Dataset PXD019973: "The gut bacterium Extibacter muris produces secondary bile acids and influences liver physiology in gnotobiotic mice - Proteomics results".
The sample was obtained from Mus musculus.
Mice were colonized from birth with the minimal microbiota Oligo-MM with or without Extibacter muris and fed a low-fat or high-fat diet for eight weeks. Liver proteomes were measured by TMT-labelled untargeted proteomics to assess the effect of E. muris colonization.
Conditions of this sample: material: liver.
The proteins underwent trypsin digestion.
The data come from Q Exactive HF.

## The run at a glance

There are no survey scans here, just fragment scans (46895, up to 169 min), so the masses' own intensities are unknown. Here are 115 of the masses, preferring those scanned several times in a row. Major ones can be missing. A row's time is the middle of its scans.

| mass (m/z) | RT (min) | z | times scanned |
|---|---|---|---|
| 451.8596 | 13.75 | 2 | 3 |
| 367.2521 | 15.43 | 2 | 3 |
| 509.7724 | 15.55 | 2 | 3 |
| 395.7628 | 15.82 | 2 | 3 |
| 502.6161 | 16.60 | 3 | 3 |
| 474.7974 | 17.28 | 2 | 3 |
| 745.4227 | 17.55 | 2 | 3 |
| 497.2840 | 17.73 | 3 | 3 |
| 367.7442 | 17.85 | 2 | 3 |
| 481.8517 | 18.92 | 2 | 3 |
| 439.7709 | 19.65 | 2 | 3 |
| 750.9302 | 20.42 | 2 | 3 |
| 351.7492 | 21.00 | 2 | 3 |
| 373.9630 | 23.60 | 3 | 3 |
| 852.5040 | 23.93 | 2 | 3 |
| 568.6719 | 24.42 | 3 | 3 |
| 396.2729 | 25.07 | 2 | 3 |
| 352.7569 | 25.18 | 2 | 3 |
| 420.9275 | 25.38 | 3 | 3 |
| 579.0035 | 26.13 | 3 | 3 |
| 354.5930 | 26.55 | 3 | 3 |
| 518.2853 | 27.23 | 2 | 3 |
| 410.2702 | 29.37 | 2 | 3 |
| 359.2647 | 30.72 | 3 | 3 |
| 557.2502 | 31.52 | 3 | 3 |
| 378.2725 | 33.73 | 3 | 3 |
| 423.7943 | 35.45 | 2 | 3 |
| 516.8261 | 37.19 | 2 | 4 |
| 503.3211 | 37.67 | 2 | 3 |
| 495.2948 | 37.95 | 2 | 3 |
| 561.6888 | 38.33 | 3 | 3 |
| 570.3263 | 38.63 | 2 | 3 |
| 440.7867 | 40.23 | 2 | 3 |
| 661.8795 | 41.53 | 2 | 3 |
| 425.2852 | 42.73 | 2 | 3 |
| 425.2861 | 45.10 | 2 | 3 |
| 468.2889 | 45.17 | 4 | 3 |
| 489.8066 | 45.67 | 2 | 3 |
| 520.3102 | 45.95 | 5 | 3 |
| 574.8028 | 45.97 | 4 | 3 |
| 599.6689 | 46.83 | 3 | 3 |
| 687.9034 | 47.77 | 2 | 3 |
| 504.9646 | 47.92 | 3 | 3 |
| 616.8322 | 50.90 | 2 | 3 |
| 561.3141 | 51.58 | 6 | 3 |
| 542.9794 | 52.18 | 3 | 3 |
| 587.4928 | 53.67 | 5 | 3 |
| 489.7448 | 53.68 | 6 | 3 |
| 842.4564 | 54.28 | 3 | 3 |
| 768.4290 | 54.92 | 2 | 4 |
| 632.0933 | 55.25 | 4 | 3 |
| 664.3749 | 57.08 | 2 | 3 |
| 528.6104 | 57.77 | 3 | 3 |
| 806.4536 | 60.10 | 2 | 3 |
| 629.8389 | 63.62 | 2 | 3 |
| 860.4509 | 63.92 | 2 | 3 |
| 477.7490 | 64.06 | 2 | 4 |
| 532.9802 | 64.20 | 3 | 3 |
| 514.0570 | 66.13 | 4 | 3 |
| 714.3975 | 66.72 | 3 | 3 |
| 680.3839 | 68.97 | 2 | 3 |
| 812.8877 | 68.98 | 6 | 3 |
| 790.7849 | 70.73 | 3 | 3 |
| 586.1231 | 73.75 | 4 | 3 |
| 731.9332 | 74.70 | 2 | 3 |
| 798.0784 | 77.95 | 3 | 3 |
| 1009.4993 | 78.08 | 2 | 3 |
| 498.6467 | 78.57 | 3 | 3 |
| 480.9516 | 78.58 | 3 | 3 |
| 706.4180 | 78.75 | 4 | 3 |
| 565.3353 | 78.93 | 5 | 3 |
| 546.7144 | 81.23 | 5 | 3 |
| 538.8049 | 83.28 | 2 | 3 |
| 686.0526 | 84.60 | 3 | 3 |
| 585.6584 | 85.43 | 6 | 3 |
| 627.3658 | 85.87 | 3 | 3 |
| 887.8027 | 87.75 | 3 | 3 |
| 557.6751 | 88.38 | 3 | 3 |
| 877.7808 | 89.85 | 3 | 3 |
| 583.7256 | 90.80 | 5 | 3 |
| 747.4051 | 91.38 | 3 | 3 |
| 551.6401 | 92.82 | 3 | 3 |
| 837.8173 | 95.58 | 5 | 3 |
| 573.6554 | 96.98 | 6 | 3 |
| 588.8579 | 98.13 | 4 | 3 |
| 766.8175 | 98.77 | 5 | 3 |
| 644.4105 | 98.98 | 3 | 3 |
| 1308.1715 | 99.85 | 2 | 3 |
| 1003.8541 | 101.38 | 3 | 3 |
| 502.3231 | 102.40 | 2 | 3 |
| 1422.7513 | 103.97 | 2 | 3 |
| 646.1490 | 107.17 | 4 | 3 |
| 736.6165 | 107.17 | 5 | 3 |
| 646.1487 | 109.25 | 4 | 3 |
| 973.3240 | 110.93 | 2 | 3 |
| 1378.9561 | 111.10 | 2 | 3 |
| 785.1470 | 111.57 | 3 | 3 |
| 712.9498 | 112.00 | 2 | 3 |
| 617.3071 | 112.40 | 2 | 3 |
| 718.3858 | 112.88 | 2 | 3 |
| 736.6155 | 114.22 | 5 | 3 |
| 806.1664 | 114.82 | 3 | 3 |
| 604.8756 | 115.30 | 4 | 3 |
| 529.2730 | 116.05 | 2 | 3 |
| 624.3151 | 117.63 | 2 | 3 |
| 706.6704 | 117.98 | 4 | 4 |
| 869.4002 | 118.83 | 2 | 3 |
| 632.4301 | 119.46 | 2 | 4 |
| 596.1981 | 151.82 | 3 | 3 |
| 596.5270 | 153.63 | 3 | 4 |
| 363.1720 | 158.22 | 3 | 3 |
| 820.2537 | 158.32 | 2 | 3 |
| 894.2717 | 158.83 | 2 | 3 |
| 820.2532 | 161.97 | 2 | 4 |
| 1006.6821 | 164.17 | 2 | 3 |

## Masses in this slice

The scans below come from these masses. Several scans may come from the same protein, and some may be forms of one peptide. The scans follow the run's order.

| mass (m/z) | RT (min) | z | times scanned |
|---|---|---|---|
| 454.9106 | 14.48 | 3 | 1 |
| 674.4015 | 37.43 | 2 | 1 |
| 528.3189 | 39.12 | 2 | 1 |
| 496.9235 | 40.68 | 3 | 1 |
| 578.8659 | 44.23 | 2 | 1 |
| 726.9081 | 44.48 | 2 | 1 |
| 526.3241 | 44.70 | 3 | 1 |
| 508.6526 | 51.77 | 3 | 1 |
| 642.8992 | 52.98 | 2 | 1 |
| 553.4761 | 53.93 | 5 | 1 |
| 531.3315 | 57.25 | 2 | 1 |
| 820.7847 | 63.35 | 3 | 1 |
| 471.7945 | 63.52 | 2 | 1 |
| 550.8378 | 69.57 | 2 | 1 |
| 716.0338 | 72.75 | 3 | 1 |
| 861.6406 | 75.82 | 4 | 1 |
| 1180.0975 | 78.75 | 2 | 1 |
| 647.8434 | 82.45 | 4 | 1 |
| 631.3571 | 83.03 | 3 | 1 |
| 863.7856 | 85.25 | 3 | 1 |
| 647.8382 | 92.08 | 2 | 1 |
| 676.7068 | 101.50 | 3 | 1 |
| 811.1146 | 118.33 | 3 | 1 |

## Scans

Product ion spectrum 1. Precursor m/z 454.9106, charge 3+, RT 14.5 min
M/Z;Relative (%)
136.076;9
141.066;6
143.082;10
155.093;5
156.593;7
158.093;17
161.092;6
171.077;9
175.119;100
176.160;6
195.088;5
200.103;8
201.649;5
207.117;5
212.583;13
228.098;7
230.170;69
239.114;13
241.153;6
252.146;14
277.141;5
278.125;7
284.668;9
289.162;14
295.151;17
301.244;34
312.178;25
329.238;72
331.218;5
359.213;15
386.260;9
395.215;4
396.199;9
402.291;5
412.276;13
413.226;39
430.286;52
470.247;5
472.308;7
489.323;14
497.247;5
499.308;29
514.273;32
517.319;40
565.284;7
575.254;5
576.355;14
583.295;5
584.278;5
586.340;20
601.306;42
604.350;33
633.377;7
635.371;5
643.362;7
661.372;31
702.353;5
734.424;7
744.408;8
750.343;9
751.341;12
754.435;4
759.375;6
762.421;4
Peaks accounted for: 175.119 (y1), 312.178 (y2), 156.593 (y2 2+), 413.226 (y3), 207.117 (y3 2+), 514.273 (y4), 601.306 (y5), 702.353 (y6), 759.375 (y7), 329.238 (b1), 430.286 (b2), 517.319 (b3), 604.350 (b4), 661.372 (b5), 762.421 (b6), 158.093 (y1-NH3), 295.151 (y2-NH3), 395.215 (y3-H2O), 396.199 (y3-NH3), 497.247 (y4-NH3), 583.295 (y5-H2O), 584.278 (y5-NH3), 412.276 (b2-H2O), 499.308 (b3-H2O), 586.340 (b4-H2O), 643.362 (b5-H2O), 744.408 (b6-H2O), 301.244 (a1), 402.291 (a2), 489.323 (a3), 576.355 (a4), 633.377 (a5), 734.424 (a6), 239.114 (internal TH), 230.170 (intact tag)
Proposed peptide: [+229.1629]-VTSSGTSTTHR
Chance of being right: 99%
From: Fibrinogen alpha chain (Fga, E9PV24)

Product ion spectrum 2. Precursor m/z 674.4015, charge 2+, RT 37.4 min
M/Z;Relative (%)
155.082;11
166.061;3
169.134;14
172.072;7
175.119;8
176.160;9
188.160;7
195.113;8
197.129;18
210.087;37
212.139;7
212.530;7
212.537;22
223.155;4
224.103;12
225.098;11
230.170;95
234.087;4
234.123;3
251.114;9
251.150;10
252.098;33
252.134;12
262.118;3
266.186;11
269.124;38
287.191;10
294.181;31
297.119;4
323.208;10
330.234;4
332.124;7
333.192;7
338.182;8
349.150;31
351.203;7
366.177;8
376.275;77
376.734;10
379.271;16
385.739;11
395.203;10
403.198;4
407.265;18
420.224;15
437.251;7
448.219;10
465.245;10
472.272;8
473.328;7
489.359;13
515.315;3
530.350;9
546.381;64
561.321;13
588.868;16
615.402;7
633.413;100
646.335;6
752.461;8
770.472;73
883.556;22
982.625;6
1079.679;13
Peaks accounted for: 376.275 (y1), 489.359 (y2), 546.381 (y3), 633.413 (y4), 770.472 (y5), 385.739 (y5 2+), 883.556 (y6), 982.625 (y7), 1079.679 (y8), 588.868 (y9 2+), 172.072 (b2), 269.124 (b3), 366.177 (b4), 465.245 (b5), 615.402 (y4-H2O), 752.461 (y5-H2O), 376.734 (y5-H2O 2+), 251.114 (b3-H2O), 252.098 (b3-NH3), 349.150 (b4-NH3), 448.219 (b5-NH3), 338.182 (a4), 437.251 (a5), 155.082 (internal GP), 169.134 (internal PV-CO), 195.113 (internal PP), 197.129 (internal PV), 223.155 (internal IH-CO), 225.098 (internal HS), 251.150 (internal IH), 252.134 (internal GPP), 294.181 (internal PPV), 351.203 (internal GPPV), 395.203 (internal IHSG), 407.265 (internal PPVI), 230.170 (intact tag)
Proposed peptide: NGPPVIHSGIK[+229.1629]
Chance of being right: 99%
From: Uricase (Uox, P25688)

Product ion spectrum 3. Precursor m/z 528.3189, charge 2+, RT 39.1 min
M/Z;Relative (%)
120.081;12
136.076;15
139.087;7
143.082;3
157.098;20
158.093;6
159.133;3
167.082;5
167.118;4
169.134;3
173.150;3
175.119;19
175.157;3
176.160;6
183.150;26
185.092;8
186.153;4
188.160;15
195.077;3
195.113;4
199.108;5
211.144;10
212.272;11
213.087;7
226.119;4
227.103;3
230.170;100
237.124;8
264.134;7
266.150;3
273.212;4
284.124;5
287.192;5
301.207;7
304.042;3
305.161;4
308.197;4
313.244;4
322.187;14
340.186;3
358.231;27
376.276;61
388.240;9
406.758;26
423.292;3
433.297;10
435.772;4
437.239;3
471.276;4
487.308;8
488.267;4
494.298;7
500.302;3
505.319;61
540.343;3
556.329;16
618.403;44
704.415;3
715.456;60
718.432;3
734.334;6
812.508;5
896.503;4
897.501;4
Peaks accounted for: 376.276 (y1), 505.319 (y2), 618.403 (y3), 715.456 (y4), 358.231 (y4 2+), 812.508 (y5), 406.758 (y5 2+), 157.098 (b2), 487.308 (y2-H2O), 139.087 (b2-H2O), 226.119 (b3-H2O), 167.082 (internal SP-H2O), 167.118 (internal PP-CO), 183.150 (internal PL-CO), 185.092 (internal SP), 195.113 (internal PP), 211.144 (internal PL), 308.197 (internal PPL), 340.186 (internal PLE), 437.239 (internal PPLE), 230.170 (intact tag)
Proposed peptide: VGSPPLEK[+229.1629]
Chance of being right: 99%
From: Trifunctional enzyme subunit beta, mitochondrial (Hadhb, Q99JY0)

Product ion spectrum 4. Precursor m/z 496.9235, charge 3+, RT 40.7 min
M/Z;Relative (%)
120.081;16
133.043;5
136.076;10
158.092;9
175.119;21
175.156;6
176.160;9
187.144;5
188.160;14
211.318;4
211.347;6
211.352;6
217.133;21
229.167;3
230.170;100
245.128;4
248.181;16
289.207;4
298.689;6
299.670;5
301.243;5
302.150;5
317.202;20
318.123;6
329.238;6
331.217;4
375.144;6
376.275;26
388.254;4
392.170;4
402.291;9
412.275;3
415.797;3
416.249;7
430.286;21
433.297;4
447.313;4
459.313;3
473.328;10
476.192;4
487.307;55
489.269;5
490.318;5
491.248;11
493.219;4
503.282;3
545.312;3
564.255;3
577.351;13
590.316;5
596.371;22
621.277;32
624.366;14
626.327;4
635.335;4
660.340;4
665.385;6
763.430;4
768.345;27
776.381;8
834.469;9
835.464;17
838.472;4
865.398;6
Peaks accounted for: 175.119 (y1), 392.170 (y3), 493.219 (y4), 564.255 (y5), 621.277 (y6), 768.345 (y7), 865.398 (y8), 317.202 (b1), 430.286 (b2), 487.307 (b3), 624.366 (b4), 158.092 (y1-NH3), 318.123 (y2-NH3), 375.144 (y3-NH3), 476.192 (y4-NH3), 412.275 (b2-H2O), 289.207 (a1), 402.291 (a2), 459.313 (a3), 596.371 (a4), 491.248 (precursor-NH3 3+), 217.133 (internal PF-CO), 245.128 (internal PF), 302.150 (internal PFG), 120.081 (immonium F), 133.043 (immonium C(cam)), 230.170 (intact tag)
Proposed peptide: [+229.1629]-SLGHPFGATGC[+57.0215]R
Chance of being right: 99%
From: Trifunctional enzyme subunit beta, mitochondrial (Hadhb, Q99JY0)

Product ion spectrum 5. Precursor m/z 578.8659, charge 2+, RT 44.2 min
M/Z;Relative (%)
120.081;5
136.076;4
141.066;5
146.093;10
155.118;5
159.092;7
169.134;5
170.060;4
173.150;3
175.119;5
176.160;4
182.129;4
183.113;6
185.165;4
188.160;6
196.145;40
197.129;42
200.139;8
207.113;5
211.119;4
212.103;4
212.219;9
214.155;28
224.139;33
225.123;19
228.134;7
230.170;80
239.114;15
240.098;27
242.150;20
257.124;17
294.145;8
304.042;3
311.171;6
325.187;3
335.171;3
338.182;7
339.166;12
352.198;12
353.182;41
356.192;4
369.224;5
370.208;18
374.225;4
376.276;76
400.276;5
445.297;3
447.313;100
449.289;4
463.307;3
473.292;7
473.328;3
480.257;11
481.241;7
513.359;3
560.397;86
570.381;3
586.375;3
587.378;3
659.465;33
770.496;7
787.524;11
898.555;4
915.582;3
Peaks accounted for: 376.276 (y1), 447.313 (y2), 560.397 (y3), 659.465 (y4), 787.524 (y5), 915.582 (y6), 242.150 (b2), 370.208 (b3), 770.496 (y5-NH3), 898.555 (y6-NH3), 224.139 (b2-H2O), 225.123 (b2-NH3), 352.198 (b3-H2O), 353.182 (b3-NH3), 480.257 (b4-H2O), 481.241 (b4-NH3), 214.155 (a2), 200.139 (internal QV-CO), 228.134 (internal QV), 257.124 (internal QQ), 356.192 (internal QQV), 230.170 (intact tag)
Proposed peptide: QLQQVIAK[+229.1629]
Chance of being right: 99%
From: Fibrinogen alpha chain (Fga, E9PV24)

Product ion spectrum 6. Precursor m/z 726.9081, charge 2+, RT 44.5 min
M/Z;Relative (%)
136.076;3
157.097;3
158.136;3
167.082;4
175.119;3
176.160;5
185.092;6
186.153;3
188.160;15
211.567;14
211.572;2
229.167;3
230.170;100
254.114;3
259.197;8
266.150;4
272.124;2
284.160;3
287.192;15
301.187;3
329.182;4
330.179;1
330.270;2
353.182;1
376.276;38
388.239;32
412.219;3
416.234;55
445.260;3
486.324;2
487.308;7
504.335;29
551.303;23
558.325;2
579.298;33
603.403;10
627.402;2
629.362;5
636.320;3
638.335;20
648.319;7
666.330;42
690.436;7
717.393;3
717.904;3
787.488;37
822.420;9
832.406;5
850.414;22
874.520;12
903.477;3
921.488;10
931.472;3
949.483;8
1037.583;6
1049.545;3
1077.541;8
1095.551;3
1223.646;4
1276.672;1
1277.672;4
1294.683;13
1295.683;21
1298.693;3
Peaks accounted for: 376.276 (y1), 504.335 (y2), 603.403 (y3), 690.436 (y4), 787.488 (y5), 874.520 (y6), 1037.583 (y7), 287.192 (b1), 416.234 (b2), 579.298 (b3), 666.330 (b4), 850.414 (b6), 949.483 (b7), 1077.541 (b8), 486.324 (y2-H2O), 487.308 (y2-NH3), 648.319 (b4-H2O), 832.406 (b6-H2O), 931.472 (b7-H2O), 259.197 (a1), 388.239 (a2), 551.303 (a3), 638.335 (a4), 822.420 (a6), 921.488 (a7), 1049.545 (a8), 717.904 (precursor-H2O 2+), 157.097 (internal SP-CO), 167.082 (internal SP-H2O), 185.092 (internal SP), 254.114 (internal SPS-H2O), 266.150 (internal PSV-H2O), 272.124 (internal SPS), 284.160 (internal PSV), 412.219 (internal PSVQ), 136.076 (immonium Y), 230.170 (intact tag)
Proposed peptide: [+229.1629]-GEYSPSVQK[+229.1629]
Chance of being right: 99%
From: Uricase (Uox, P25688)

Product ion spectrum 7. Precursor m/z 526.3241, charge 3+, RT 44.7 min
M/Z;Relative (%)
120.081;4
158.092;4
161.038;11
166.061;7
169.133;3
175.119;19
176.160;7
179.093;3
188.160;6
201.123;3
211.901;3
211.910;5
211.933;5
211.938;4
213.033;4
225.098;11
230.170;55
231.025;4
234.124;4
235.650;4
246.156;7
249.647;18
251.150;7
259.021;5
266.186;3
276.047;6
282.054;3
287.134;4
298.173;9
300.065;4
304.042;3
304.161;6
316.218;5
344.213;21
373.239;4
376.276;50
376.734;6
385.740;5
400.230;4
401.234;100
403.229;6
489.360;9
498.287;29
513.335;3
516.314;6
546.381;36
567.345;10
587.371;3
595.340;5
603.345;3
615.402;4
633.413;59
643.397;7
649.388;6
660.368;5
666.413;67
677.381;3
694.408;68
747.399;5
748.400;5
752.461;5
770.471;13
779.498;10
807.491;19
Against scan 2, the neutral mass is about 229.16 Da heavier. Shared peaks include scan 2's y1, y2, y3, y4, y5 and y5 2+. Shifted by that mass: that scan's b2 to 401.234, b3 to 498.287, b4 to 595.340, b5 to 694.408.
Peaks accounted for: 376.276 (y1), 489.360 (y2), 546.381 (y3), 633.413 (y4), 770.471 (y5), 385.740 (y5 2+), 344.213 (b1), 401.234 (b2), 498.287 (b3), 595.340 (b4), 694.408 (b5), 807.491 (b6), 615.402 (y4-H2O), 752.461 (y5-H2O), 376.734 (y5-H2O 2+), 677.381 (b5-NH3), 316.218 (a1), 373.239 (a2), 567.345 (a4), 666.413 (a5), 779.498 (a6), 225.098 (internal HS), 251.150 (internal IH), 230.170 (intact tag)
Proposed peptide: [+229.1629]-NGPPVIHSGIK[+229.1629]
Chance of being right: 99%
From: Uricase (Uox, P25688)

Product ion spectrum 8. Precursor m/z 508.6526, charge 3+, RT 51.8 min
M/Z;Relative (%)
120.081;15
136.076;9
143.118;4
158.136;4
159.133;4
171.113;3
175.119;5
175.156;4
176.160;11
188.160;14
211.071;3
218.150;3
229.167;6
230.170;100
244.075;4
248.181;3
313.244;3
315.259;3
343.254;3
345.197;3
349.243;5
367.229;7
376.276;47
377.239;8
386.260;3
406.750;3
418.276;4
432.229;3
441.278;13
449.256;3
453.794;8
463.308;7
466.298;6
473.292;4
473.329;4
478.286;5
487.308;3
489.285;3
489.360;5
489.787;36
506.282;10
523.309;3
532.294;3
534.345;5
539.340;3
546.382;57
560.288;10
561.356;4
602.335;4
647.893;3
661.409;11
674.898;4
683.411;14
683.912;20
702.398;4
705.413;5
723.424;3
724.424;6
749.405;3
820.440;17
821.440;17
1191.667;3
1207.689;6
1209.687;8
Peaks accounted for: 376.276 (y1), 489.360 (y2), 546.382 (y3), 661.409 (y4), 377.239 (b1), 506.282 (b2), 489.787 (b4 2+), 349.243 (a1), 478.286 (a2), 602.335 (internal EK[+229.1629]N[+0.9840]), 120.081 (immonium F), 230.170 (intact tag)
Proposed peptide: [+229.1629]-FEK[+229.1629]N[+0.9840]GIK[+229.1629]
Chance of being right: 99%
From: Uricase (Uox, P25688)

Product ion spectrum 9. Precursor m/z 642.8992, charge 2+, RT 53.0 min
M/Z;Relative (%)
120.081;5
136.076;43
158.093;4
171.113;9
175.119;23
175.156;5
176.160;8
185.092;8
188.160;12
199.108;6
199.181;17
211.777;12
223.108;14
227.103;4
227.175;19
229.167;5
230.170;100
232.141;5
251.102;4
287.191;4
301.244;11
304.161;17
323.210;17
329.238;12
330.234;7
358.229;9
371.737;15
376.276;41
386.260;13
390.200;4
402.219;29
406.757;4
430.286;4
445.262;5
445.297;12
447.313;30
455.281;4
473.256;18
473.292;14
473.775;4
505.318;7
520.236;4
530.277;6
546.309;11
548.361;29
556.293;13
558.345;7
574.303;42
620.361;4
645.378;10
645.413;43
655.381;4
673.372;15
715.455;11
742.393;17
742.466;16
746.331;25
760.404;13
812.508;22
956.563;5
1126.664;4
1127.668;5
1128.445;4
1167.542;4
Compared with scan 3, the neutral mass is about 229.16 Da heavier. Recurring here: that scan's y1, y2, y4, y4 2+, y5 and y5 2+. Moved by the same mass: scan 3's b2 to 386.260.
Peaks accounted for: 376.276 (y1), 505.318 (y2), 715.455 (y4), 358.229 (y4 2+), 812.508 (y5), 406.757 (y5 2+), 956.563 (y7), 329.238 (b1), 386.260 (b2), 473.292 (b3), 455.281 (b3-H2O), 301.244 (a1), 445.297 (a3), 230.170 (intact tag)
Proposed peptide: [+229.1629]-VGSPPLEK[+229.1629]
Chance of being right: 99%
From: Trifunctional enzyme subunit beta, mitochondrial (Hadhb, Q99JY0)

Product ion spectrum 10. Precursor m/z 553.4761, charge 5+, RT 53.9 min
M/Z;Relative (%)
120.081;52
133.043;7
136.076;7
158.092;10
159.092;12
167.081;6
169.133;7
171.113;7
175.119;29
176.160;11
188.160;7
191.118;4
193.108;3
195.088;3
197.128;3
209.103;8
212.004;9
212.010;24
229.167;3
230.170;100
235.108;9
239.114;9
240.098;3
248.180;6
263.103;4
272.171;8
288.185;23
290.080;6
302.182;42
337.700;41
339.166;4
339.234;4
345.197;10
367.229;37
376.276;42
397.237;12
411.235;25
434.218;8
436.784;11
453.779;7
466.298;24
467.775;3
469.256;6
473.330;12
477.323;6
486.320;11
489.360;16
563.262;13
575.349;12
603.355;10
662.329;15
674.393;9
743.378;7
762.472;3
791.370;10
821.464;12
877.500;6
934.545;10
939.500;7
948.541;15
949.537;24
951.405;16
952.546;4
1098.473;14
Peaks accounted for: 175.119 (y1), 434.218 (y3), 563.262 (y4), 662.329 (y5), 791.370 (y6), 951.405 (y7), 1098.473 (y8), 367.229 (b1), 466.298 (b2), 603.355 (b3), 302.182 (b3 2+), 674.393 (b4), 337.700 (b4 2+), 821.464 (b5), 411.235 (b5 2+), 934.545 (b6), 467.775 (b6 2+), 158.092 (y1-NH3), 339.234 (a1), 209.103 (internal HA), 239.114 (internal HT), 290.080 (internal C[+57.0215]E), 469.256 (internal HAFI), 120.081 (immonium F), 133.043 (immonium C(cam)), 230.170 (intact tag)
Proposed peptide: [+229.1629]-HVHAFIHTPTGTHFC[+57.0215]EVEQMR
Chance of being right: 99%
From: Uricase (Uox, P25688)

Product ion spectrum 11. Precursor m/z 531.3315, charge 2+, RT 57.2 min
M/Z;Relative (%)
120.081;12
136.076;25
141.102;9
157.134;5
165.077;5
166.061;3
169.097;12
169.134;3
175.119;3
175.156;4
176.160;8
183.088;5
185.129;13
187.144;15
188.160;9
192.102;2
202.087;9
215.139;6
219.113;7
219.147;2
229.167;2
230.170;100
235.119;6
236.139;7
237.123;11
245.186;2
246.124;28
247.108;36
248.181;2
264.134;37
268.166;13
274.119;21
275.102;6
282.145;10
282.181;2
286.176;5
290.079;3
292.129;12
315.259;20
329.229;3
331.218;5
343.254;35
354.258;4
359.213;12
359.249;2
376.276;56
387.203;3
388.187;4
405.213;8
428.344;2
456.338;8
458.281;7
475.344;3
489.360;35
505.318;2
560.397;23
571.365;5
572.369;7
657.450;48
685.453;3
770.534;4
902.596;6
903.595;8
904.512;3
Peaks accounted for: 376.276 (y1), 489.360 (y2), 560.397 (y3), 657.450 (y4), 329.229 (y4 2+), 770.534 (y5), 292.129 (b2), 405.213 (b3), 359.249 (y1-NH3), 274.119 (b2-H2O), 275.102 (b2-NH3), 387.203 (b3-H2O), 388.187 (b3-NH3), 264.134 (a2), 282.181 (internal LPA), 136.076 (immonium Y), 230.170 (intact tag)
Proposed peptide: QYLPALK[+229.1629]
Chance of being right: 98%
From: Fibrinogen alpha chain (Fga, E9PV24)

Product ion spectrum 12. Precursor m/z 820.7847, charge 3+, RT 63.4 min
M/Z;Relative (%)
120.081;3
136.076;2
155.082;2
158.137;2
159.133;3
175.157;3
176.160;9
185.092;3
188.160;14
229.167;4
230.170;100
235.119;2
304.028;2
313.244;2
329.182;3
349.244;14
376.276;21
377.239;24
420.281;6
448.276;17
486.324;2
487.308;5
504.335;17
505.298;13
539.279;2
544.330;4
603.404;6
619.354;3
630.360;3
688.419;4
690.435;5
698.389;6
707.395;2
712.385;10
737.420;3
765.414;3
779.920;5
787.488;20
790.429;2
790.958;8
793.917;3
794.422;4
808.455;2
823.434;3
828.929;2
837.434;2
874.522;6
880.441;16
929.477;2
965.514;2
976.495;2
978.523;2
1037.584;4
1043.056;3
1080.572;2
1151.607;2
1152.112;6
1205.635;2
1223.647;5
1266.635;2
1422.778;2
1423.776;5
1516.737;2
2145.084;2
Relative to scan 6, the neutral mass is about 1007.53 Da heavier. The peaks in common include scan 6's y1, y2, y3, y4, y5, y6 and y7. Moved by the same mass: scan 6's b2 to 1423.776 (b9 here).
Peaks accounted for: 376.276 (y1), 504.335 (y2), 603.404 (y3), 690.435 (y4), 787.488 (y5), 874.522 (y6), 1037.584 (y7), 1223.647 (y9), 790.958 (y10 2+), 978.523 (y13 2+), 377.239 (b1), 448.276 (b2), 505.298 (b3), 765.414 (b5), 880.441 (b6), 619.354 (b7 2+), 1423.776 (b9), 712.385 (b9 2+), 793.917 (b10 2+), 837.434 (b11 2+), 929.477 (b13 2+), 486.324 (y2-H2O), 487.308 (y2-NH3), 1205.635 (y9-H2O), 349.244 (a1), 420.281 (a2), 737.420 (a5), 155.082 (internal GP), 185.092 (internal SP), 544.330 (internal K[+229.1629]GE), 707.395 (internal K[+229.1629]GEY), 790.429 (internal PYDK[+229.1629]G), 120.081 (immonium F), 136.076 (immonium Y), 230.170 (intact tag), 794.422 (b10 2+ 13C)
Proposed peptide: [+229.1629]-FAGPYDK[+229.1629]GEYSPSVQK[+229.1629]
Chance of being right: 99%
From: Uricase (Uox, P25688)

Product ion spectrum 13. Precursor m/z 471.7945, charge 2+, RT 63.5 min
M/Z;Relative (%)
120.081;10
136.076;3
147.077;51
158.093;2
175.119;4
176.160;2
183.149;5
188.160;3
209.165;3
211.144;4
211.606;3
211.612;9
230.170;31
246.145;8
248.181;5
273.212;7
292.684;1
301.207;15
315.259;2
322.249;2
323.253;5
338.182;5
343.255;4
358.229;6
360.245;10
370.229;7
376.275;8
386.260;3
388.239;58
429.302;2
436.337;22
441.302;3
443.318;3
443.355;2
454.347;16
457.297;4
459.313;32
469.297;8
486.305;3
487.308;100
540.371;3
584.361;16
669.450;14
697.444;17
Peaks accounted for: 147.077 (y1), 246.145 (y2), 301.207 (b1), 388.239 (b2), 487.308 (b3), 584.361 (b4), 697.444 (b5), 370.229 (b2-H2O), 469.297 (b3-H2O), 273.212 (a1), 360.245 (a2), 459.313 (a3), 669.450 (a5), 183.149 (internal PL-CO), 211.144 (internal PL), 230.170 (intact tag)
Proposed peptide: [+229.1629]-ASVPLVQ
Chance of being right: 98%
From: Pyridoxal phosphate homeostasis protein (Plpbp, Q9Z2Y8)

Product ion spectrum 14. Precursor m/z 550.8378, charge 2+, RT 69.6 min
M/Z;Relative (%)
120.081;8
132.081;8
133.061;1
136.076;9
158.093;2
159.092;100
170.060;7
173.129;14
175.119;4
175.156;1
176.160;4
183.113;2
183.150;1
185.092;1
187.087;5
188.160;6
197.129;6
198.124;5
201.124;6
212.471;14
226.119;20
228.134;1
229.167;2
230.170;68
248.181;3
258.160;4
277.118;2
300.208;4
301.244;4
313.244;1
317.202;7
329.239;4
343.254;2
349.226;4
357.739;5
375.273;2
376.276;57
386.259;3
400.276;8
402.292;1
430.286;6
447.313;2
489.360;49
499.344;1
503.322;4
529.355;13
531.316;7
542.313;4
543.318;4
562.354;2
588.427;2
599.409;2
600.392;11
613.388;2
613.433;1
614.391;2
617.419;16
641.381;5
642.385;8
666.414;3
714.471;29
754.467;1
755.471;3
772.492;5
Peaks accounted for: no ion series assigned
Proposed peptide: none found

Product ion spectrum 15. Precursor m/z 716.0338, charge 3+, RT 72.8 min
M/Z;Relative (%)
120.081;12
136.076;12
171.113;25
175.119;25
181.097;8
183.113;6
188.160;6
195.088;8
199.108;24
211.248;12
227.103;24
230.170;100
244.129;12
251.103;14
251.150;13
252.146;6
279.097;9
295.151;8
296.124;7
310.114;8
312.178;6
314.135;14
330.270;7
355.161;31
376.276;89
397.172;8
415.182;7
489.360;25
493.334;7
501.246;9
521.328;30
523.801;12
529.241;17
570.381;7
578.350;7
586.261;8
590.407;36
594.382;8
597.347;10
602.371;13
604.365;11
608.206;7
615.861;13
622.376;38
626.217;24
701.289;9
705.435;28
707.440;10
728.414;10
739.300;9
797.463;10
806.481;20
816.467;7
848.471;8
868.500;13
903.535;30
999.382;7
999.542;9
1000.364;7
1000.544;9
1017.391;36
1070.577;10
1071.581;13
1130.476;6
Peaks accounted for: 376.276 (y1), 489.360 (y2), 590.407 (y3), 705.435 (y4), 806.481 (y5), 903.535 (y6), 279.097 (b2), 529.241 (b4), 586.261 (b5), 701.289 (b6), 1017.391 (b9), 1130.476 (b10), 999.382 (b9-H2O), 1000.364 (b9-NH3), 251.103 (a2), 501.246 (a4), 296.124 (internal PTD-H2O), 310.114 (internal HGD), 314.135 (internal PTD), 415.182 (internal PTDT), 136.076 (immonium Y), 230.170 (intact tag)
Proposed peptide: DYLHGDNSDIIPTDTIK[+229.1629]
Chance of being right: 99%
From: Uricase (Uox, P25688)

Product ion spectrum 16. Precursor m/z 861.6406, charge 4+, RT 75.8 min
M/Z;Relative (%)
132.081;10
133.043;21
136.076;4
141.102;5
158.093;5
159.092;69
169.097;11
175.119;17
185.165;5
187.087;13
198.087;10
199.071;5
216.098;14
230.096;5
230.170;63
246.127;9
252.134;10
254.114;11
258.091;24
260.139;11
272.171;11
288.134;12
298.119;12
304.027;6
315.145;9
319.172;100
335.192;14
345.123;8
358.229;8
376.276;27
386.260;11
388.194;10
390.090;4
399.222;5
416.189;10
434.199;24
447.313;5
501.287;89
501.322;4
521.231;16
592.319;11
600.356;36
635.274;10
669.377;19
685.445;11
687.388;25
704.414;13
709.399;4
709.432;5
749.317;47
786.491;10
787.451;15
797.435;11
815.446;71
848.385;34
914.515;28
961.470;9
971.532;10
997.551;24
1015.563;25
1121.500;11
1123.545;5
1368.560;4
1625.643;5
Peaks accounted for: 175.119 (y1), 319.172 (y3), 434.199 (y4), 521.231 (y5), 635.274 (y6), 749.317 (y7), 848.385 (y8), 961.470 (y9), 1121.500 (y10), 1368.560 (y12), 1625.643 (y14), 386.260 (b2), 501.287 (b3), 600.356 (b4), 687.388 (b5), 815.446 (b6), 914.515 (b7), 1015.563 (b8), 158.093 (y1-NH3), 416.189 (y4-H2O), 669.377 (b5-H2O), 797.435 (b6-H2O), 997.551 (b8-H2O), 787.451 (a6), 198.087 (internal SQ-H2O), 216.098 (internal SQ), 230.096 (internal PC[+57.0215]-CO), 258.091 (internal PC[+57.0215]), 260.139 (internal TW-CO), 288.134 (internal TW), 315.145 (internal WQ), 345.123 (internal PC[+57.0215]S), 133.043 (immonium C(cam)), 159.092 (immonium W), 230.170 (intact tag)
Proposed peptide: [+229.1629]-GVDVSQVTWQSQGDTPC[+57.0215]SC[+57.0215]C[+57.0215]IVNNSN[+0.9840]GSR selected as M+1
Chance of being right: 90%
From: Ketohexokinase (Khk, P97328)

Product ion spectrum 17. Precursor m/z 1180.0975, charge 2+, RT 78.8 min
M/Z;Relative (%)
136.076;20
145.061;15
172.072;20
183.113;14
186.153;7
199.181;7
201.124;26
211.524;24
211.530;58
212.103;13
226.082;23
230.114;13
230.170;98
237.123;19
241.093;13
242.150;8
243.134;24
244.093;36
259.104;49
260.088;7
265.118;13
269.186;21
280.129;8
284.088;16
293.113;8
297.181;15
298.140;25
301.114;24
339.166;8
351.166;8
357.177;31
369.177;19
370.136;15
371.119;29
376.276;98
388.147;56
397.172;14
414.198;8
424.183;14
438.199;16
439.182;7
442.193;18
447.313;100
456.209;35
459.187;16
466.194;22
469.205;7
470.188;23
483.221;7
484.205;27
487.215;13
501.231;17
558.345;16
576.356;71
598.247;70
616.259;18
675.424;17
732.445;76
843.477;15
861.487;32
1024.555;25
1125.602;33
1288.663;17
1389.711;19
Peaks accounted for: 376.276 (y1), 447.313 (y2), 576.356 (y3), 675.424 (y4), 732.445 (y5), 861.487 (y6), 1024.555 (y7), 1125.602 (y8), 1288.663 (y9), 1389.711 (y10), 487.215 (b5), 616.259 (b6), 558.345 (y3-H2O), 843.477 (y6-H2O), 298.140 (b3-H2O), 469.205 (b5-H2O), 470.188 (b5-NH3), 598.247 (b6-H2O), 201.124 (a2), 145.061 (internal SG), 172.072 (internal GN), 212.103 (internal QT-H2O), 226.082 (internal NE-H2O), 230.114 (internal QT), 237.123 (internal TY-CO), 241.093 (internal SGN-H2O), 242.150 (internal IQ), 243.134 (internal EL), 244.093 (internal NE), 259.104 (internal SGN), 265.118 (internal TY), 293.113 (internal YE), 301.114 (internal GNE), 339.166 (internal NEL-H2O), 357.177 (internal NEL), 388.147 (internal SGNE), 414.198 (internal GNEL), 136.076 (immonium Y), 230.170 (intact tag)
Proposed peptide: EVSGNELIQTYTYEGVEAK[+229.1629]
Chance of being right: 99%
From: Fatty acid-binding protein, intestinal (Fabp2, P55050)

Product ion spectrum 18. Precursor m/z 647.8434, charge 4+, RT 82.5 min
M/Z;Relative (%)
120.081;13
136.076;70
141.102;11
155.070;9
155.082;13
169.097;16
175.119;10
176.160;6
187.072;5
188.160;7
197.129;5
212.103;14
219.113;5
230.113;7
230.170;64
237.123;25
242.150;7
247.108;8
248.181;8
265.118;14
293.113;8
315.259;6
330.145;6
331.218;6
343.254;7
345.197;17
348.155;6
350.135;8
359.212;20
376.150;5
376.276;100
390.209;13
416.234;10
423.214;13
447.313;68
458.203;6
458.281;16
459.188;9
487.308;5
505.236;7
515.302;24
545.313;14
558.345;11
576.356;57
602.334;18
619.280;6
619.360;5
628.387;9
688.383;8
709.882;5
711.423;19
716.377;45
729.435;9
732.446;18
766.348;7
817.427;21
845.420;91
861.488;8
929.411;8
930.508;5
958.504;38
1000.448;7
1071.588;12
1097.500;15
Compared with scan 17, this peptide measures about 229.16 Da heavier. The peaks in common include scan 17's y1, y2, y3, y5 and y6. Moved by the same mass: that scan's b5 to 716.377, b6 to 845.420.
Peaks accounted for: 376.276 (y1), 447.313 (y2), 576.356 (y3), 732.446 (y5), 861.488 (y6), 359.212 (b1), 458.281 (b2), 545.313 (b3), 602.334 (b4), 716.377 (b5), 845.420 (b6), 958.504 (b7), 1071.588 (b8), 558.345 (y3-H2O), 331.218 (a1), 688.383 (a5), 817.427 (a6), 930.508 (a7), 187.072 (internal EG), 212.103 (internal QT-H2O), 230.113 (internal QT), 237.123 (internal TY-CO), 242.150 (internal IQ), 247.108 (internal TY-H2O), 265.118 (internal TY), 293.113 (internal YE), 350.135 (internal YEG), 136.076 (immonium Y), 230.170 (intact tag)
Proposed peptide: [+229.1629]-EVSGNELIQTYTYEGVEAK[+229.1629]
Chance of being right: 99%
From: Fatty acid-binding protein, intestinal (Fabp2, P55050)

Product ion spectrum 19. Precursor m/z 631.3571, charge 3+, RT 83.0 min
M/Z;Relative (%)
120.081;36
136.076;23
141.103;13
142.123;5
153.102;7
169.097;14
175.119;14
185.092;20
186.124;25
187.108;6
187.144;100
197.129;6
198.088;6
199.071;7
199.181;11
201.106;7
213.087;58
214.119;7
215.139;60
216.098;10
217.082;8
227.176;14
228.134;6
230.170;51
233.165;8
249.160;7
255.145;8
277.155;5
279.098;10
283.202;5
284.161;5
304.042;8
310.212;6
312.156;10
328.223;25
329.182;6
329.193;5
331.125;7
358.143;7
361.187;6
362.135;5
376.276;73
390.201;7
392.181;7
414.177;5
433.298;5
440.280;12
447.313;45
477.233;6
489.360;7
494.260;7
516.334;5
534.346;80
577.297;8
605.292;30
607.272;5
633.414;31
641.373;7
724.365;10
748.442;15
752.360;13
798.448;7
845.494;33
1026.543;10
Peaks accounted for: 376.276 (y1), 447.313 (y2), 534.346 (y3), 633.414 (y4), 748.442 (y5), 845.494 (y6), 215.139 (b2), 328.223 (b3), 516.334 (y3-H2O), 197.129 (b2-H2O), 310.212 (b3-H2O), 187.144 (a2), 169.097 (internal VS-H2O), 185.092 (internal PD-CO), 187.108 (internal VS), 198.088 (internal TN-H2O), 199.071 (internal DT-H2O), 199.181 (internal II-CO), 213.087 (internal PD), 216.098 (internal TN), 217.082 (internal DT), 227.176 (internal II), 228.134 (internal NL), 249.160 (internal LY-CO), 277.155 (internal LY), 279.098 (internal YD), 312.156 (internal PDV), 329.182 (internal TNL), 331.125 (internal DTN), 392.181 (internal LYD), 136.076 (immonium Y), 230.170 (intact tag)
Proposed peptide: TIILYDTNLPDVSAK[+229.1629]
Chance of being right: 99%
From: Ketohexokinase (Khk, P97328)

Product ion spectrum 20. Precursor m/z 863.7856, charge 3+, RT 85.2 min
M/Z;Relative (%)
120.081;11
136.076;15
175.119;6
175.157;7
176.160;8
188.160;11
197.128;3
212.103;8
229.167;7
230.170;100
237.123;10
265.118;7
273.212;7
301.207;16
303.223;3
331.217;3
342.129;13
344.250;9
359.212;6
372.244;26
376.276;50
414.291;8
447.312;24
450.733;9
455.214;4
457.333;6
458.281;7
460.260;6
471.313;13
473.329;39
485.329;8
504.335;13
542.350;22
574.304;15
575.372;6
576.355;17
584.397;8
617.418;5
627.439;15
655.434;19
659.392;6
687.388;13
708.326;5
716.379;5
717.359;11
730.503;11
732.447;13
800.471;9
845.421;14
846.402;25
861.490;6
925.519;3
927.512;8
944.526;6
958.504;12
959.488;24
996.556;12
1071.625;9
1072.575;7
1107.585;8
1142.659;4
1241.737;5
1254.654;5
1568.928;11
Against scan 18, the neutral mass is about 0.99 Da heavier. Shared peaks include scan 18's b1, b2, y1, y2, y3, y5 and y6. Shifted by that mass: scan 18's b5 to 717.359, b6 to 846.402, b7 to 959.488, b8 to 1072.575.
Peaks accounted for: 376.276 (y1), 447.312 (y2), 576.355 (y3), 732.447 (y5), 861.490 (y6), 359.212 (b1), 458.281 (b2), 717.359 (b5), 846.402 (b6), 959.488 (b7), 1072.575 (b8), 1107.585 (y8-H2O), 331.217 (a1), 136.076 (immonium Y), 230.170 (intact tag)
Proposed peptide: [+229.1629]-EVSGN[+0.9840]ELIQTYTYEGVEAK[+229.1629]
Chance of being right: 85%
From: Fatty acid-binding protein, intestinal (Fabp2, P55050)

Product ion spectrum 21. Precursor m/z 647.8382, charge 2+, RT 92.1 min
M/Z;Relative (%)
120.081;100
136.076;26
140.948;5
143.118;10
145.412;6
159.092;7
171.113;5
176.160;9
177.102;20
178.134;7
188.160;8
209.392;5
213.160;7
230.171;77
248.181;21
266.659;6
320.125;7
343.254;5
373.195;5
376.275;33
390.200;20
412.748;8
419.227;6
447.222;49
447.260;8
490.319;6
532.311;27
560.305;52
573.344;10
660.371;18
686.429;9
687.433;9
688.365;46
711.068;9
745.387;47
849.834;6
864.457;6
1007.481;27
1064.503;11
Peaks accounted for: 390.200 (b1), 447.222 (b2), 560.305 (b3), 688.365 (b4), 745.387 (b5), 1007.481 (b7), 1064.503 (b8), 213.160 (y2-H2O), 419.227 (a2), 532.311 (a3), 660.371 (a4), 143.118 (internal GL-CO), 171.113 (internal GL), 320.125 (internal GFD), 120.081 (immonium F), 230.171 (intact tag)
Proposed peptide: [+229.1629]-C[+57.0215]GLQGFDGIV
Chance of being right: 99%
From: Ketohexokinase (Khk, P97328)

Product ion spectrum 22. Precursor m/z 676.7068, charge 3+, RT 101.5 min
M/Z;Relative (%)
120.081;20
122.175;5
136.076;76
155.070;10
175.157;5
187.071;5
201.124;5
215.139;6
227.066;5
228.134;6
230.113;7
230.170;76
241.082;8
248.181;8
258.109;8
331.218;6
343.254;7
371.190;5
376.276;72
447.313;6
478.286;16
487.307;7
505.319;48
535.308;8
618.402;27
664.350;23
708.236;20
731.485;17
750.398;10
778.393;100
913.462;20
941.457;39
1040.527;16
Peaks accounted for: 376.276 (y1), 505.319 (y2), 618.402 (y3), 731.485 (y4), 331.218 (b1), 478.286 (b2), 535.308 (b3), 664.350 (b4), 778.393 (b5), 941.457 (b6), 1040.527 (b7), 487.307 (y2-H2O), 750.398 (a5), 913.462 (a6), 187.071 (internal GE), 228.134 (internal VQ), 230.113 (internal QE-CO), 258.109 (internal QE), 371.190 (internal QEL), 120.081 (immonium F), 136.076 (immonium Y), 230.170 (intact tag)
Proposed peptide: [+229.1629]-TFGENYVQELLEK[+229.1629]
Chance of being right: 99%
From: Pyridoxal phosphate homeostasis protein (Plpbp, Q9Z2Y8)

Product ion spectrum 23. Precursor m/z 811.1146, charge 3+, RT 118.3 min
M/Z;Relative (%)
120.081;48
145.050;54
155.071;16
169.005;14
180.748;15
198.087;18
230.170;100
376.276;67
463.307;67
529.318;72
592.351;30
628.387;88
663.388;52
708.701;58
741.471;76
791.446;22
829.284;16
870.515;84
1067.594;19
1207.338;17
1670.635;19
Peaks accounted for: 376.276 (y1), 463.307 (y2), 592.351 (y3), 663.388 (y4), 791.446 (y5), 529.318 (b3), 628.387 (b4), 741.471 (b5), 870.515 (b6), 1067.594 (b8-H2O), 230.170 (intact tag)
Proposed peptide: [+229.1629]-LADVLEQSLEELAQAESK[+229.1629]
Chance of being right: 99%
From: 2-aminomuconic semialdehyde dehydrogenase (Aldh8a1, Q8BH00)

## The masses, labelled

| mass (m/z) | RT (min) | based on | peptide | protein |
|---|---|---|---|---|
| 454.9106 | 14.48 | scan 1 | [+229.1629]-VTSSGTSTTHR | Fga |
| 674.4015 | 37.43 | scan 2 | NGPPVIHSGIK[+229.1629] | Uox |
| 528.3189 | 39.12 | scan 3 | VGSPPLEK[+229.1629] | Hadhb |
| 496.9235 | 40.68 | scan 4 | [+229.1629]-SLGHPFGATGC[+57.0215]R | Hadhb |
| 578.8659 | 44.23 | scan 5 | QLQQVIAK[+229.1629] | Fga |
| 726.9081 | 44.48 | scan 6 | [+229.1629]-GEYSPSVQK[+229.1629] | Uox |
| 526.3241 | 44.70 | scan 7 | [+229.1629]-NGPPVIHSGIK[+229.1629] | Uox |
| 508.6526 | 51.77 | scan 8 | [+229.1629]-FEK[+229.1629]N[+0.9840]GIK[+229.1629] | Uox |
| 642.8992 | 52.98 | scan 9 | [+229.1629]-VGSPPLEK[+229.1629] | Hadhb |
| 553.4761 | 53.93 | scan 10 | [+229.1629]-HVHAFIHTPTGTHFC[+57.0215]EVEQMR | Uox |
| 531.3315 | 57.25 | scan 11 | QYLPALK[+229.1629] | Fga |
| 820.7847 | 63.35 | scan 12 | [+229.1629]-FAGPYDK[+229.1629]GEYSPSVQK[+229.1629] | Uox |
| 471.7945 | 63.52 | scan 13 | [+229.1629]-ASVPLVQ | Plpbp |
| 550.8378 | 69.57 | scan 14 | unlabelled | - |
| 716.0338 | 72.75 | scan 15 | DYLHGDNSDIIPTDTIK[+229.1629] | Uox |
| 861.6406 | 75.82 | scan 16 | [+229.1629]-GVDVSQVTWQSQGDTPC[+57.0215]SC[+57.0215]C[+57.0215]IVNNSN[+0.9840]GSR selected as M+1 | Khk |
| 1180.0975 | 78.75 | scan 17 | EVSGNELIQTYTYEGVEAK[+229.1629] | Fabp2 |
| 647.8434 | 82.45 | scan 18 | [+229.1629]-EVSGNELIQTYTYEGVEAK[+229.1629] | Fabp2 |
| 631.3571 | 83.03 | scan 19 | TIILYDTNLPDVSAK[+229.1629] | Khk |
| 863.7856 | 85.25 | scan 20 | [+229.1629]-EVSGN[+0.9840]ELIQTYTYEGVEAK[+229.1629] | Fabp2 |
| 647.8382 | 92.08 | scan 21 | [+229.1629]-C[+57.0215]GLQGFDGIV | Khk |
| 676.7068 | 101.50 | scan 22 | [+229.1629]-TFGENYVQELLEK[+229.1629] | Plpbp |
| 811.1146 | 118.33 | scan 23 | [+229.1629]-LADVLEQSLEELAQAESK[+229.1629] | Aldh8a1 |

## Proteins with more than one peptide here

- Scans 1, 5 and 11: 3 peptides of Fibrinogen alpha chain (Fga, E9PV24). These scans cover residues 204-211, 220-226 and 396-406 of its 789 residues.
- Scans 2, 6, 7, 8, 10, 12 and 15: 6 peptides of Uricase (Uox, P25688). These scans cover residues 56-72, 120-158 and 221-236 of its 303 residues.
- Scans 3, 4 and 9: 2 peptides of Trifunctional enzyme subunit beta, mitochondrial (Hadhb, Q99JY0). These scans cover residues 410-417 and 426-437 of its 475 residues.
- Scans 13 and 22: 2 peptides of Pyridoxal phosphate homeostasis protein (Plpbp, Q9Z2Y8). These scans cover residues 64-76 and 266-272 of its 274 residues.
- Scans 16, 19 and 21: 3 peptides of Ketohexokinase (Khk, P97328). These scans cover residues 80-123 and 289-298 of its 298 residues.